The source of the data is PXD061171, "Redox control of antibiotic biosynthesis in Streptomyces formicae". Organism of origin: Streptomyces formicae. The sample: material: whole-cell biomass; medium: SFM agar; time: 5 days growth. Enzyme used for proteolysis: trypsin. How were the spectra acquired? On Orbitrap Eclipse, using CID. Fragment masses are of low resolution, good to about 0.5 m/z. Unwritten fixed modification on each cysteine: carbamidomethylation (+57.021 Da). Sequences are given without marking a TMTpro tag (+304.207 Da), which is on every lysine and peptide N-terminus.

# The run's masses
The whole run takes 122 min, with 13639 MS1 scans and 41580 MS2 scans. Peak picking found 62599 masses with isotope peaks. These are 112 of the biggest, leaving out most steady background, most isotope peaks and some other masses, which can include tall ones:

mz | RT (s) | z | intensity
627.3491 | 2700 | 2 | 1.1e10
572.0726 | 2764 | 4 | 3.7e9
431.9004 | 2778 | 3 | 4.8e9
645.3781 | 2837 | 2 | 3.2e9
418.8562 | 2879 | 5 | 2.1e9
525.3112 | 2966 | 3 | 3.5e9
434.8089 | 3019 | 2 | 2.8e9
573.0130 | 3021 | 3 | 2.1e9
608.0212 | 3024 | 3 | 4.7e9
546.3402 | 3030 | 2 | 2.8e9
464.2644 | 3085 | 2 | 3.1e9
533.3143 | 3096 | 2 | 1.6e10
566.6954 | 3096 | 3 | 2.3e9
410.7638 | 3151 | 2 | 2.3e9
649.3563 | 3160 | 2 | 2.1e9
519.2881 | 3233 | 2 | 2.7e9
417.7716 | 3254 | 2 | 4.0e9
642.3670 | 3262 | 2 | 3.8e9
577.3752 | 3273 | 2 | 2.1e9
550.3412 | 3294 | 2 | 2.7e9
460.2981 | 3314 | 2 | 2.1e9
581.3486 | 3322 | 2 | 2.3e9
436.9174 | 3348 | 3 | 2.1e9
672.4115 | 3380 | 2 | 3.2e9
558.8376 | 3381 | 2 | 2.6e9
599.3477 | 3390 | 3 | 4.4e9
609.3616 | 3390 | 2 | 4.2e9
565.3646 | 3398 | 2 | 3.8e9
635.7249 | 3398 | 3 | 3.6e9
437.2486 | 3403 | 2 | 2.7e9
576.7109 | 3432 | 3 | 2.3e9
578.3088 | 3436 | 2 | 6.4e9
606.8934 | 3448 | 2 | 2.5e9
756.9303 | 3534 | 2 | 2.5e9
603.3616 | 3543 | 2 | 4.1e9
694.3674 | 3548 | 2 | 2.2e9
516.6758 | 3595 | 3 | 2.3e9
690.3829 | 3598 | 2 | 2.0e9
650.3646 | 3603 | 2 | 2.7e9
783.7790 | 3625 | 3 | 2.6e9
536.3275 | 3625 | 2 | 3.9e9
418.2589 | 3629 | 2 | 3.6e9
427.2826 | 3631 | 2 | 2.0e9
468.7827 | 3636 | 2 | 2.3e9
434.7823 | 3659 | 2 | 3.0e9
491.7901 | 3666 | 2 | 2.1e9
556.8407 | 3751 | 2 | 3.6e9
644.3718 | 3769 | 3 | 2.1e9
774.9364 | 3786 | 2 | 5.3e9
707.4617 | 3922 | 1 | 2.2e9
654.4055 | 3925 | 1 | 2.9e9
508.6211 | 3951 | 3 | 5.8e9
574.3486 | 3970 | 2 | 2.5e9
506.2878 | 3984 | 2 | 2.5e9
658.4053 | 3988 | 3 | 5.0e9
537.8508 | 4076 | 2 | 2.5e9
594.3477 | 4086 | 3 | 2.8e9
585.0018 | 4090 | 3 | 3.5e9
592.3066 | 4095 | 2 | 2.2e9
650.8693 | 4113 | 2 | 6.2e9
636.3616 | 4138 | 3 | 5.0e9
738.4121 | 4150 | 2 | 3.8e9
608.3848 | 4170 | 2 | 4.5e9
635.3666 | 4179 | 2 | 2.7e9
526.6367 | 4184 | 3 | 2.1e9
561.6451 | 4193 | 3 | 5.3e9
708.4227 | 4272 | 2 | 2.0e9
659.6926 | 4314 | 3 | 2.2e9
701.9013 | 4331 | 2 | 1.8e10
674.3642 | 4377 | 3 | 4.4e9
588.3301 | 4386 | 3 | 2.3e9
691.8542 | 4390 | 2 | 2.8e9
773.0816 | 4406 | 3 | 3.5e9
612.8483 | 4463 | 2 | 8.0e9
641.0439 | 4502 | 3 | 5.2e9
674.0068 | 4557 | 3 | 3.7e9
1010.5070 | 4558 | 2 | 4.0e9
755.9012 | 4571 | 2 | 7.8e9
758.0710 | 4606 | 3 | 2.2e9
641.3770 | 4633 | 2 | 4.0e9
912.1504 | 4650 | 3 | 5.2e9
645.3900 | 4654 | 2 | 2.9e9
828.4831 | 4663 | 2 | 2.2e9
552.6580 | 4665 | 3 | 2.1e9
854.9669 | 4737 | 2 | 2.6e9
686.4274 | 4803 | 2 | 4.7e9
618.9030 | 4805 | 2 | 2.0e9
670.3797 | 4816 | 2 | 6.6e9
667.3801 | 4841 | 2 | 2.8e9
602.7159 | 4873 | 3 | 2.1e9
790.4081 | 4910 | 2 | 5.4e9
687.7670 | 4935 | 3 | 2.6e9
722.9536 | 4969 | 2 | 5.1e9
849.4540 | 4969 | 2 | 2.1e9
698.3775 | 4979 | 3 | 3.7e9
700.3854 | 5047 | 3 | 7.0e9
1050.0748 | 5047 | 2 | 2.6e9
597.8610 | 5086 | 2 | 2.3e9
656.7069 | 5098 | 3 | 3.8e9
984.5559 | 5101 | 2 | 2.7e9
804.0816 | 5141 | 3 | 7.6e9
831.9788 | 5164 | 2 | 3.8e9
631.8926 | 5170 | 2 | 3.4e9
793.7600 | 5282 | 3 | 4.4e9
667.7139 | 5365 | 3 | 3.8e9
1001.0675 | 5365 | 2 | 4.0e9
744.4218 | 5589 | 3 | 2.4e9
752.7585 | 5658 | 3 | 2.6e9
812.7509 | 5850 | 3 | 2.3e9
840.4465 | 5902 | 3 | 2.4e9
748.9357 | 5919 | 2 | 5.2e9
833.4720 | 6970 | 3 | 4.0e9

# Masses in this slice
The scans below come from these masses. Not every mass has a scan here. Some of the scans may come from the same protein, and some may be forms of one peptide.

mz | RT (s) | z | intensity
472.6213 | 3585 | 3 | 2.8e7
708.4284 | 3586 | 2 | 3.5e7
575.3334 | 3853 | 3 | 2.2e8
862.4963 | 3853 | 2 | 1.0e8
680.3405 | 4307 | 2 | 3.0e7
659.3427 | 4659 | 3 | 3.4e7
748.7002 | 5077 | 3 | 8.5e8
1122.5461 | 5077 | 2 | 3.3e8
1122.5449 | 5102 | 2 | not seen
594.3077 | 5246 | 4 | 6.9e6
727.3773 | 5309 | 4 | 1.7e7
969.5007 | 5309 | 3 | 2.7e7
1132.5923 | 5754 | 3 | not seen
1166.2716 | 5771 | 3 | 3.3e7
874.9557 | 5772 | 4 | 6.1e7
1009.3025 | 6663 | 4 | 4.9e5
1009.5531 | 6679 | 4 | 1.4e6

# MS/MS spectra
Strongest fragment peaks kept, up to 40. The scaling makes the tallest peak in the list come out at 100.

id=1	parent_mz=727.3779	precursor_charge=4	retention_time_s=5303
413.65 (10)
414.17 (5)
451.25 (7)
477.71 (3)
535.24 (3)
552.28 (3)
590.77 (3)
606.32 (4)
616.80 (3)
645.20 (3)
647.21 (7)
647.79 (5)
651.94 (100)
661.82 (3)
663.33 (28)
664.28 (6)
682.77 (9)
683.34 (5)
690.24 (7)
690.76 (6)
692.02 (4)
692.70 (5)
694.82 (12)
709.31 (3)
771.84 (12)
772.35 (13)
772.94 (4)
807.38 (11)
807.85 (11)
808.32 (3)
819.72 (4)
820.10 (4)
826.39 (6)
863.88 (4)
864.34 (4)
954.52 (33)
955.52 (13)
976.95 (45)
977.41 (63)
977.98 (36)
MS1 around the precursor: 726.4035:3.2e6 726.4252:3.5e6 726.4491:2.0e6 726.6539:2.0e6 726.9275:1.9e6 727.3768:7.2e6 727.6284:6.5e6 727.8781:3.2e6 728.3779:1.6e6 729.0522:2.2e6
Peak identities: 451.25 [y1 +K] | 772.35 [y9++] | 807.85 [y10++ +A] | 863.88 [y11++ +I] | 977.41 [y13++ +PE] | 651.94 [y13+++] | 694.82 [y14+++ +Q] | 535.24 [b2 +TE] | 606.32 [b3 +A] | 663.33 [b4 +G] | 826.39 [b5 +Y] | 413.65 [b5++] | 954.52 [b6 +Q] | 682.77 [b10++] | 664.28 [b4 M+1] | 955.52 [b6 M+1]
Top hit: TEAGYQPEIAYFECLHELK
Confidence: 99%
Source protein: Ketol-acid reductoisomerase (NADP(+)) (ilvC, A0A291QG73)

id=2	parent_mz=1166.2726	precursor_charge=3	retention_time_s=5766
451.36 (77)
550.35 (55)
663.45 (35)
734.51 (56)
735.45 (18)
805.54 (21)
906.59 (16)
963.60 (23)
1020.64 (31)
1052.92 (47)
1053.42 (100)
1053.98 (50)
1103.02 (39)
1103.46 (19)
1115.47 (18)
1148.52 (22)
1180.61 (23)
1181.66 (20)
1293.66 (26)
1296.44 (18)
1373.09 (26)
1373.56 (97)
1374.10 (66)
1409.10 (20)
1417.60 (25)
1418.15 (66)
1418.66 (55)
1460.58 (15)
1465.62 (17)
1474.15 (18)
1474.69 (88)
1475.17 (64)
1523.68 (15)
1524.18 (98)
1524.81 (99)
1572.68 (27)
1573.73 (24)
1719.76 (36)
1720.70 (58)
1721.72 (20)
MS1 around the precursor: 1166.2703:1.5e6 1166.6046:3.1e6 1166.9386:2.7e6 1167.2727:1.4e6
Peak identities: 451.36 [y1 +K] | 550.35 [y2 +V] | 663.45 [y3 +L] | 734.51 [y4 +A] | 805.54 [y5 +A] | 906.59 [y6 +T] | 963.60 [y7 +G] | 1020.64 [y8 +G] | 1180.61 [y9 +C] | 1293.66 [y10 +L] | 1572.68 [b11] | 1719.76 [b12 +F] | 1053.42 [b16++] | 1103.02 [b17++ +V] | 1296.44 [b21++] | 1418.15 [b24++ +TAA] | 1474.69 [b25++ +L] | 1524.18 [b26++ +V] | 1373.09 [b23-H2O++] | 1409.10 [b24-H2O++ or b24-NH3++] | 1465.62 [b25-H2O++ or b25-NH3++] | 735.45 [y4 M+1] | 1181.66 [y9 M+1] | 1573.73 [b11 M+1]
Top hit: TTFTEETETDLFGEQAVLCGGTAALVK
Confidence: 99%
Source protein: Ketol-acid reductoisomerase (NADP(+)) (ilvC, A0A291QG73)

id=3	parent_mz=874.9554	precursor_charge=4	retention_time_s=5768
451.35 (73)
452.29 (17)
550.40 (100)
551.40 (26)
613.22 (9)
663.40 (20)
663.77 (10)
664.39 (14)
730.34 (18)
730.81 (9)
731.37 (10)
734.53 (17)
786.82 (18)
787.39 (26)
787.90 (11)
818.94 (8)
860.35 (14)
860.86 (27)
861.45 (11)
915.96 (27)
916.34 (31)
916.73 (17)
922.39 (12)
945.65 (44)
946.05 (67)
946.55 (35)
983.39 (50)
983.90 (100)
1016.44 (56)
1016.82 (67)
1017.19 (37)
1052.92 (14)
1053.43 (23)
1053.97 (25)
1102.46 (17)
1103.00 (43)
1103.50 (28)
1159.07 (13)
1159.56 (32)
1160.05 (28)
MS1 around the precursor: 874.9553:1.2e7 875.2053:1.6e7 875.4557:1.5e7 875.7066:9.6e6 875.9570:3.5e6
Same neutral mass as scan 2, in a different charge state and at about the same time. Shared peaks include that scan's b16++, b17++, y1, y2, y3 and y4.
Peak identities: 451.35 [y1 +K] | 550.40 [y2 +V] | 663.40 [y3 +L] | 734.53 [y4 +A] | 1053.43 [b16++] | 1103.00 [b17++ +V] | 1159.56 [b18++ +L] | 452.29 [y1 M+1] | 551.40 [y2 M+1]
Top hit: TTFTEETETDLFGEQAVLCGGTAALVK
Confidence: 60%
Source protein: Ketol-acid reductoisomerase (NADP(+)) (ilvC, A0A291QG73), if the peptide is right

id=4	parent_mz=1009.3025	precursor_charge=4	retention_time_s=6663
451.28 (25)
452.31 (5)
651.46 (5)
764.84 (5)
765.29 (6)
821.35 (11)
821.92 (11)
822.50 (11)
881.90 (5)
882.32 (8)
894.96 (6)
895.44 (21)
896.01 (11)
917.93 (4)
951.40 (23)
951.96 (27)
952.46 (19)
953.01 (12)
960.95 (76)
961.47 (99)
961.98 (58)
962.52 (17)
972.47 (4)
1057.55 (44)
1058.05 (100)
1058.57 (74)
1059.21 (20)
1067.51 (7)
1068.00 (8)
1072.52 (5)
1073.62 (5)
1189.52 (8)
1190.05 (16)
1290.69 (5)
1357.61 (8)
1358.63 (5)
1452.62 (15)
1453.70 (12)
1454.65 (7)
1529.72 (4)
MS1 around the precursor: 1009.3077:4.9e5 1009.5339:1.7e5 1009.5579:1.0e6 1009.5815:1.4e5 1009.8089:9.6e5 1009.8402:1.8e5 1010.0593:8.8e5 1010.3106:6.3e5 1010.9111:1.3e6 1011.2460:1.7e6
Peak identities: 451.28 [y1 +K] | 651.46 [y3 +SI] | 1072.52 [y6 +YEE] | 961.47 [y14++] | 1067.51 [y16++ +LV] | 972.47 [b7] | 894.96 [b15++] | 951.96 [b16++ +I] | 1058.05 [b18++ +LV] | 1058.57 [y16-H2O++ or y16-NH3++] | 452.31 [y1 M+1] | 1073.62 [y6 M+1]
Top hit: VVTPAEAAAEADVIM(ox)ILVPDPIQAQVYEESIK
Confidence: 30%
Not ruled out: VVTPSEAAAEADVIMILVPDPIQAQVYEESIK, 30%
More than one sequence is compatible with the scan.
Source protein: Ketol-acid reductoisomerase (NADP(+)) (ilvC, A0A291QG73), if the peptide is right

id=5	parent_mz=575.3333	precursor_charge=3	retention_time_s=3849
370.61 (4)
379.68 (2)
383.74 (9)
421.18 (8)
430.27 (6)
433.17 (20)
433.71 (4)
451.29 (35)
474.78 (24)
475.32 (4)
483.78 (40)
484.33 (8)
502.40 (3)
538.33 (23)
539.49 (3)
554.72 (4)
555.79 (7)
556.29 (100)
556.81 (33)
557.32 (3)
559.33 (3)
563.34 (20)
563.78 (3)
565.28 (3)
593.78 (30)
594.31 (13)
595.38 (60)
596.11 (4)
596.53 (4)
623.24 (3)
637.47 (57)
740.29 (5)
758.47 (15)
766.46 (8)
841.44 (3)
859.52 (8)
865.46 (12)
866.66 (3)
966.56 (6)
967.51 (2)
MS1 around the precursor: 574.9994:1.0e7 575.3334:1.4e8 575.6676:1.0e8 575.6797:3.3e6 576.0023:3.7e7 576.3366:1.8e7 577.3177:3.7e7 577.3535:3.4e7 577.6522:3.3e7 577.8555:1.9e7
Peak identities: 451.29 [y1 +K] | 538.33 [y2 +S] | 595.38 [y3 +G] | 758.47 [y4 +Y] | 379.68 [y4++] | 859.52 [y5 +T] | 430.27 [y5++] | 766.46 [b5] | 383.74 [b5++] | 865.46 [b6 +V] | 966.56 [b7 +T] | 483.78 [b7++] | 593.78 [b9++ +YG] | 637.47 [b10++ +S] | 841.44 [y5-H2O] | 474.78 [b7-H2O++] | 433.17 [b2 or b6++] | 539.49 [y2 M+1] | 866.66 [b6 M+1] | 967.51 [b7 M+1]
Top hit: AGYVAVTYGSK
Confidence: 99%
Source protein: Putative integrin-like protein (KY5_0217c, A0A291Q161)

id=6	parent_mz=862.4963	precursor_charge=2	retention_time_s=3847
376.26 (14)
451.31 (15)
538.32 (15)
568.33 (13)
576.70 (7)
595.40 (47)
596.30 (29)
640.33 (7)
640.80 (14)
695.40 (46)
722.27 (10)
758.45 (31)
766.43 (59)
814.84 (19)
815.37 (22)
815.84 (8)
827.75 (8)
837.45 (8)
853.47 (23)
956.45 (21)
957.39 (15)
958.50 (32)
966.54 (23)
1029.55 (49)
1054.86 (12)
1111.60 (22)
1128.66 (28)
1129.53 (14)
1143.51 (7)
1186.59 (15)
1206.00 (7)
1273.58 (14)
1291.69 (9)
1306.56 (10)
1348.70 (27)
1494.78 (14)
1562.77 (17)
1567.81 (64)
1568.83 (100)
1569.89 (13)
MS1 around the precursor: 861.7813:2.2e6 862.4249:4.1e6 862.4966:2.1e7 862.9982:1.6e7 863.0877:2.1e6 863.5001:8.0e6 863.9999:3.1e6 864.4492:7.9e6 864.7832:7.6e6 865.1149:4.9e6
The same neutral mass as scan 5, in a different charge state and at about the same time. Shared peaks include that scan's b5, b7, y1, y2, y3 and y4.
Peak identities: 451.31 [y1 +K] | 538.32 [y2 +S] | 595.40 [y3 +G] | 758.45 [y4 +Y] | 958.50 [y6 +VT] | 1029.55 [y7 +A] | 1128.66 [y8 +V] | 1291.69 [y9 +Y] | 1348.70 [y10 +G] | 376.26 [b1 +A] | 596.30 [b3 +GY] | 695.40 [b4 +V] | 766.43 [b5 +A] | 966.54 [b7 +VT] | 1186.59 [b9 +YG] | 1273.58 [b10 +S] | 568.33 [a3] | 837.45 [a6] | 1111.60 [b8-H2O or y8-NH3] | 853.47 [precursor-H2O++]
Top hit: AGYVAVTYGSK
Confidence: 99%
Source protein: Putative integrin-like protein (KY5_0217c, A0A291Q161)

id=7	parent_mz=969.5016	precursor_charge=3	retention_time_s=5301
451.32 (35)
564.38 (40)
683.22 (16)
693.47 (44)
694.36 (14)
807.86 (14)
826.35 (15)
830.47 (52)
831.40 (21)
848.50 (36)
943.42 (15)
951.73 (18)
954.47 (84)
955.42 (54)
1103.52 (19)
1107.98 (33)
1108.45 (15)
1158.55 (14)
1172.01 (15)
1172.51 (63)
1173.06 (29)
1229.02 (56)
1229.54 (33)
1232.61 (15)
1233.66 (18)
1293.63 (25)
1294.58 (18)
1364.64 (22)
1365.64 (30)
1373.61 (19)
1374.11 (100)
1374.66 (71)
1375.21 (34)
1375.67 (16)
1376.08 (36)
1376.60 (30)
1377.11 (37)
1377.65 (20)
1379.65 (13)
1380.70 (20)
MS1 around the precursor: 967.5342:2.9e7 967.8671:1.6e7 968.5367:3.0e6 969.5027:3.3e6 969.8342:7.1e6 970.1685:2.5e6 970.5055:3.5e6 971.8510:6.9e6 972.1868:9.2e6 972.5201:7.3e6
The same neutral mass as scan 1, in a different charge state and at about the same time. Shared peaks include scan 1's b5, b6, b10++, y1 and y10++.
Peak identities: 451.32 [y1 +K] | 564.38 [y2 +L] | 693.47 [y3 +E] | 830.47 [y4 +H] | 943.42 [y5 +L] | 1103.52 [y6 +C] | 1232.61 [y7 +E] | 1379.65 [y8 +F] | 807.86 [y10++ +AY] | 826.35 [b5] | 954.47 [b6 +Q] | 1293.63 [b9 +PEI] | 1364.64 [b10 +A] | 683.22 [b10++] | 1107.98 [b16++] | 1172.51 [b17++ +E] | 1229.02 [b18++ +L] | 694.36 [y3 M+1] | 831.40 [y4 M+1] | 955.42 [b6 M+1] | 1294.58 [b9 M+1]
Top hit: TEAGYQPEIAYFECLHELK
Confidence: 99%
Source protein: Ketol-acid reductoisomerase (NADP(+)) (ilvC, A0A291QG73)

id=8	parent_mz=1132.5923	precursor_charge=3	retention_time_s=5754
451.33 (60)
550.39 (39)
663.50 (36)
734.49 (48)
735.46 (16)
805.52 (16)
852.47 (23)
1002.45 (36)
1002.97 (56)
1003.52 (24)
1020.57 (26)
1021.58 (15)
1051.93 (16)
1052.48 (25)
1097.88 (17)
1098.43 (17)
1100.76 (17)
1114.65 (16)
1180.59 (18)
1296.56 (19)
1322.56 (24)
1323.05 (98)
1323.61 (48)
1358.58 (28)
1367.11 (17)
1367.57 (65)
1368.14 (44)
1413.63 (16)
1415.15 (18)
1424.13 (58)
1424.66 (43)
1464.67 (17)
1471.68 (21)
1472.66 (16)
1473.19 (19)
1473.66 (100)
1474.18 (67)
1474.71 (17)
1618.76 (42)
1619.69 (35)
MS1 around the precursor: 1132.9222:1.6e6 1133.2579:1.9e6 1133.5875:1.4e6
Against scan 2, this peptide measures about 101.04 Da lighter. Shared peaks include that scan's y1, y2, y3, y4, y5, y8 and y9. Moved by the same mass, divided by the ion's charge: that scan's b11 to 1471.68 (b10 here), b12 to 1618.76 (b11 here), b16++ to 1002.97 (b15++ here), b17++ to 1052.48 (b16++ here), b24++ to 1367.57 (b23++ here).
Peak identities: 451.33 [y1 +K] | 550.39 [y2 +V] | 663.50 [y3 +L] | 734.49 [y4 +A] | 805.52 [y5 +A] | 1020.57 [y8 +GGT] | 1180.59 [y9 +C] | 1358.58 [b9] | 1471.68 [b10 +L] | 1618.76 [b11 +F] | 1002.97 [b15++] | 1052.48 [b16++ +V] | 1296.56 [b21++] | 1367.57 [b23++ +AA] | 1424.13 [b24++ +L] | 1473.66 [b25++ +V] | 1322.56 [b22-H2O++] | 852.47 [y14-NH3++ or y14-H2O++] | 1415.15 [b24-H2O++ or b24-NH3++] | 1464.67 [b25-H2O++ or b25-NH3++] | 735.46 [y4 M+1] | 1021.58 [y8 M+1] | 1472.66 [b10 M+1] | 1619.69 [b11 M+1]
Top hit: TFTEETETDLFGEQAVLCGGTAALVK
Confidence: 90%
Source protein: Ketol-acid reductoisomerase (NADP(+)) (ilvC, A0A291QG73)

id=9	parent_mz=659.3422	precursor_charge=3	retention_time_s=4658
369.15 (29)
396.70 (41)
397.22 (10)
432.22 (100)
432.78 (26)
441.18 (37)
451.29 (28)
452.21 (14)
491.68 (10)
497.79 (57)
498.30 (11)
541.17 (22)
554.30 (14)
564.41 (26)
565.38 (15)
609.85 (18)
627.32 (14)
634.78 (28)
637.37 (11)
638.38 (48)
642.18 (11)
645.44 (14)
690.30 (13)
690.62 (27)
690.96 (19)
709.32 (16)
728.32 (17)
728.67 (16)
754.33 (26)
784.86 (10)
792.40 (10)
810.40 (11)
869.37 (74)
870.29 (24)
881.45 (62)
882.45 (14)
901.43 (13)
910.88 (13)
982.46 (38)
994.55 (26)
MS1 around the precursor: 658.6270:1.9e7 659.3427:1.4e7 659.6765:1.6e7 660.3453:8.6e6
Peak identities: 369.15 [y3 +GHR] | 541.17 [y5 +GD] | 754.33 [y7 +VN] | 869.37 [y8 +D] | 982.46 [y9 +L] | 491.68 [y9++] | 634.78 [y12++ +TAL] | 638.38 [b3 +FGE] | 709.32 [b4 +A] | 810.40 [b5 +T] | 881.45 [b6 +A] | 994.55 [b7 +L] | 497.79 [b7++] | 554.30 [b8++ +L] | 901.43 [b15++] | 792.40 [b5-H2O] | 870.29 [y8 M+1] | 882.45 [b6 M+1]
Top hit: FGEATALLDVNGDGHR
Confidence: 99%
Source protein: Putative integrin-like protein (KY5_0217c, A0A291Q161)

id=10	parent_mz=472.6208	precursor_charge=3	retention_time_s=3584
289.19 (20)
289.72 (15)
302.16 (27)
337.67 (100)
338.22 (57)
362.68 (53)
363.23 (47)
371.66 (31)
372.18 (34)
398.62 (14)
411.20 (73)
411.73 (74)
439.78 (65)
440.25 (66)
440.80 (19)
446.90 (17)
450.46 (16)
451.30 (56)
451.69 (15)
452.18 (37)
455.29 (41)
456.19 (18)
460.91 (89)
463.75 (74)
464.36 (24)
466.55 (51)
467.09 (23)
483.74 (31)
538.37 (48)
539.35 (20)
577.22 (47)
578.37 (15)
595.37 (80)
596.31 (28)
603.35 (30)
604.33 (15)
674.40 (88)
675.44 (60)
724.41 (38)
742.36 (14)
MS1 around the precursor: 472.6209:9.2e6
Peak identities: 451.30 [y1 +K] | 538.37 [y2 +S] | 595.37 [y3 +G] | 742.36 [y4 +F] | 372.18 [y4++] | 603.35 [b3 +AQV] | 674.40 [b4 +A] | 337.67 [b4++] | 411.73 [b5++ +F] | 440.25 [b6++ +G] | 483.74 [b7++ +S] | 539.35 [y2 M+1] | 596.31 [y3 M+1] | 604.33 [b3 M+1]
Top hit: AQVAFGSK
Confidence: 99%
Source protein: Putative integrin-like protein (KY5_0217c, A0A291Q161)

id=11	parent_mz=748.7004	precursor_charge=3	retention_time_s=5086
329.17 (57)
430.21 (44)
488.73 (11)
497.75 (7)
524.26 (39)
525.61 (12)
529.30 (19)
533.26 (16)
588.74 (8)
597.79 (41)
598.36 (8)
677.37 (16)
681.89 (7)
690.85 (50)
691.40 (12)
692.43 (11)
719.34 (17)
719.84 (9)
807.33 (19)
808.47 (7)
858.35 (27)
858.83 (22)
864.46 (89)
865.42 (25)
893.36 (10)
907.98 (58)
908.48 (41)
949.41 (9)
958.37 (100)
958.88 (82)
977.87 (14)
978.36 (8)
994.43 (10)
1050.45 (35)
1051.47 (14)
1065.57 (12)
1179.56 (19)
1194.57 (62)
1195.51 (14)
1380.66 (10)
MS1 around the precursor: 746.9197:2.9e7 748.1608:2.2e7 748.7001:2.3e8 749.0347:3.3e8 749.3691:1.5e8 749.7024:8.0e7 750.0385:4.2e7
Peak identities: 329.17 [y3 +GPR] | 430.21 [y4 +T] | 529.30 [y5 +V] | 807.33 [y7 +DY] | 864.46 [y8 +G] | 1050.45 [y9 +W] | 525.61 [y9++] | 1179.56 [y10 +E] | 677.37 [b3 +WSV] | 893.36 [b5 +SE] | 994.43 [b6 +T] | 497.75 [b6++] | 1065.57 [b7 +A] | 533.26 [b7++] | 1194.57 [b8 +E] | 597.79 [b8++] | 1380.66 [b9 +W] | 690.85 [b9++] | 719.34 [b10++ +G] | 858.35 [b12++ +DY] | 907.98 [b13++ +V] | 958.37 [b14++ +T] | 588.74 [b8-H2O++] | 681.89 [b9-H2O++] | 949.41 [b14-H2O++] | 977.87 [b15-H2O++] | 808.47 [y7 M+1] | 865.42 [y8 M+1] | 1051.47 [y9 M+1] | 1195.51 [b8 M+1]
Top hit: WSVSETAEWGDYVTGPR
Confidence: 99%
Source protein: Ketol-acid reductoisomerase (NADP(+)) (ilvC, A0A291QG73)

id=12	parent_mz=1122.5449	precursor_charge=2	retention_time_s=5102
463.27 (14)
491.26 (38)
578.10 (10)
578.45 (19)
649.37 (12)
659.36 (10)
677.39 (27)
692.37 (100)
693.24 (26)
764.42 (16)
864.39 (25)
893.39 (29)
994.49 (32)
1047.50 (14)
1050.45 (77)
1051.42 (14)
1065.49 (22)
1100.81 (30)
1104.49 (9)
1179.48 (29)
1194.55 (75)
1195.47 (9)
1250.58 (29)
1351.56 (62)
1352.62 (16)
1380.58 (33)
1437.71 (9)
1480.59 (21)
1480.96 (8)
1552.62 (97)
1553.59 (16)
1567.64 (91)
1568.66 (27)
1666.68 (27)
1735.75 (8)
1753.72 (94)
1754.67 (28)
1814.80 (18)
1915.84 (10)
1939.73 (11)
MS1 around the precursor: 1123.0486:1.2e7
Same neutral mass as scan 11, at another charge and at about the same time. Shared peaks include scan 11's b5, b6, b7, b8, b9, y8, y9 and y10.
Peak identities: 692.37 [y6] | 864.39 [y8 +GD] | 1050.45 [y9 +W] | 1179.48 [y10 +E] | 1250.58 [y11 +A] | 1351.56 [y12 +T] | 1480.59 [y13 +E] | 1567.64 [y14 +S] | 1666.68 [y15 +V] | 1753.72 [y16 +S] | 491.26 [b1 +W] | 578.45 [b2 +S] | 677.39 [b3 +V] | 764.42 [b4 +S] | 893.39 [b5 +E] | 994.49 [b6 +T] | 1065.49 [b7 +A] | 1194.55 [b8 +E] | 1380.58 [b9 +W] | 1437.71 [b10 +G] | 1552.62 [b11 +D] | 1814.80 [b13 +YV] | 1915.84 [b14 +T] | 1735.75 [y16-H2O] | 659.36 [b3-H2O] | 1047.50 [b7-H2O] | 463.27 [a1] | 649.37 [a3] | 693.24 [y6 M+1] | 1051.42 [y9 M+1] | 1195.47 [b8 M+1] | 1352.62 [y12 M+1] | 1553.59 [b11 M+1] | 1568.66 [y14 M+1] | 1754.67 [y16 M+1]
Top hit: WSVSETAEWGDYVTGPR
Confidence: 99%
Source protein: Ketol-acid reductoisomerase (NADP(+)) (ilvC, A0A291QG73)

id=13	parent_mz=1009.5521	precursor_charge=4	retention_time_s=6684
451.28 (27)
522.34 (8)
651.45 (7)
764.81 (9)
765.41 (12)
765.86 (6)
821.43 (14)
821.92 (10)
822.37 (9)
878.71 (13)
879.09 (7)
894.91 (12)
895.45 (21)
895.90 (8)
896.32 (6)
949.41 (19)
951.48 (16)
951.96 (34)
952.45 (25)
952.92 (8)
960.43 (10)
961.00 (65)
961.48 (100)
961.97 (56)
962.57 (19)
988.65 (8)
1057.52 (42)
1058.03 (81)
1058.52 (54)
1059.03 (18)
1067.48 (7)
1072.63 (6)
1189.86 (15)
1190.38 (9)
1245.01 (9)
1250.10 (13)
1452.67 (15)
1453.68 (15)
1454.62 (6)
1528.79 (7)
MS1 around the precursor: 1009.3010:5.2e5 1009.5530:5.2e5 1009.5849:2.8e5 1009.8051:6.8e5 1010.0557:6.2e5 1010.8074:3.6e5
Peak identities: 451.28 [y1 +K] | 651.45 [y3 +SI] | 1072.63 [y6 +YEE] | 961.48 [y14++] | 1067.48 [y16++ +LV] | 522.34 [b8++] | 1528.79 [b13] | 821.43 [b14++ +I] | 951.96 [b16++ +M(ox)I] | 1058.03 [b18++ +LV]
Top hit: VVTPAEAAAEADVIM(ox)ILVPDPIQAQVYEESIK selected as M+1
Confidence: 60%
Source protein: Ketol-acid reductoisomerase (NADP(+)) (ilvC, A0A291QG73), if the peptide is right

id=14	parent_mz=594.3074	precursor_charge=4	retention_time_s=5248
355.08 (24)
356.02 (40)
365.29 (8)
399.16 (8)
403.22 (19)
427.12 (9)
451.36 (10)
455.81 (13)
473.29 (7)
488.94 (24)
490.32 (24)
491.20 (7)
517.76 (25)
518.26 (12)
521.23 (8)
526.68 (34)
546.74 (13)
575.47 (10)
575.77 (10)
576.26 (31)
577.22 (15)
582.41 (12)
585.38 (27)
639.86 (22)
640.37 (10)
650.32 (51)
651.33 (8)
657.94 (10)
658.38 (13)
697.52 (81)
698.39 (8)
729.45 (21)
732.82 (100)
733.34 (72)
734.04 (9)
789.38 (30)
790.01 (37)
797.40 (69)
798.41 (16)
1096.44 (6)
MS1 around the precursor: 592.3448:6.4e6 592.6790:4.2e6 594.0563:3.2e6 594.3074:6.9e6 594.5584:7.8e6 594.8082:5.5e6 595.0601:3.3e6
Peak identities: 403.22 [y3 +IRD] | 518.26 [y4 +D] | 490.32 [y8++] | 546.74 [y9++ +L] | 639.86 [y10++ +W] | 427.12 [y10+++] | 697.52 [y11++ +D] | 732.82 [y12++ +A] | 488.94 [y12+++] | 789.38 [y13++ +L] | 526.68 [y13+++] | 575.77 [y14+++ +F] | 521.23 [b2 +SE] | 650.32 [b3 +E] | 797.40 [b4 +F] | 399.16 [b4++] | 455.81 [b5++ +L] | 1096.44 [b7 +AD] | 651.33 [b3 M+1] | 798.41 [b4 M+1]
Top hit: SEEFLADWLHARPDIRD
Confidence: 99%
Source protein: L-fuco-beta-pyranose dehydrogenase (KY5_1356c, A0A291Q4I1)

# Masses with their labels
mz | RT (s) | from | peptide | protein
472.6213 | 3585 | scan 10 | AQVAFGSK | Putative integrin-like protein (A0A291Q161)
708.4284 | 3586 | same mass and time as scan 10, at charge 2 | AQVAFGSK | Putative integrin-like protein (A0A291Q161)
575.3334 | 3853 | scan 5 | AGYVAVTYGSK | Putative integrin-like protein (A0A291Q161)
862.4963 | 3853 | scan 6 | AGYVAVTYGSK | Putative integrin-like protein (A0A291Q161)
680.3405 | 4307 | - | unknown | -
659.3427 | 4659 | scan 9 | FGEATALLDVNGDGHR | Putative integrin-like protein (A0A291Q161)
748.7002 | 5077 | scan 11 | WSVSETAEWGDYVTGPR | ilvC
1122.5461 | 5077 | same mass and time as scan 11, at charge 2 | WSVSETAEWGDYVTGPR | ilvC
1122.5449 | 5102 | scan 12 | WSVSETAEWGDYVTGPR | ilvC
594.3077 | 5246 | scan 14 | SEEFLADWLHARPDIRD | L-fuco-beta-pyranose dehydrogenase (A0A291Q4I1)
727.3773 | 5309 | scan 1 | TEAGYQPEIAYFECLHELK | ilvC
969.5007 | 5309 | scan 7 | TEAGYQPEIAYFECLHELK | ilvC
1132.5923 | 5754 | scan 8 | TFTEETETDLFGEQAVLCGGTAALVK | ilvC
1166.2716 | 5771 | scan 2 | TTFTEETETDLFGEQAVLCGGTAALVK | ilvC
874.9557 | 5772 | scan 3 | TTFTEETETDLFGEQAVLCGGTAALVK (uncertain) | ilvC, if the peptide is right
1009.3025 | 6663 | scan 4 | VVTPAEAAAEADVIM(ox)ILVPDPIQAQVYEESIK (only a guess) | ilvC, if the peptide is right
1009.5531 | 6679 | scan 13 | VVTPAEAAAEADVIM(ox)ILVPDPIQAQVYEESIK selected as M+1 (uncertain) | ilvC, if the peptide is right

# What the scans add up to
- Scans 1, 2, 7, 8, 11 and 12: 4 peptides of Ketol-acid reductoisomerase (NADP(+)) (ilvC, A0A291QG73). These scans cover residues 182-208, 215-233 and 249-265 of its 332 residues. Scans 3, 4 and 13 may belong here too.
- Scans 5, 6, 9 and 10: 3 peptides of Putative integrin-like protein (KY5_0217c, A0A291Q161). These scans cover residues 79-89, 337-344 and 441-456 of its 509 residues.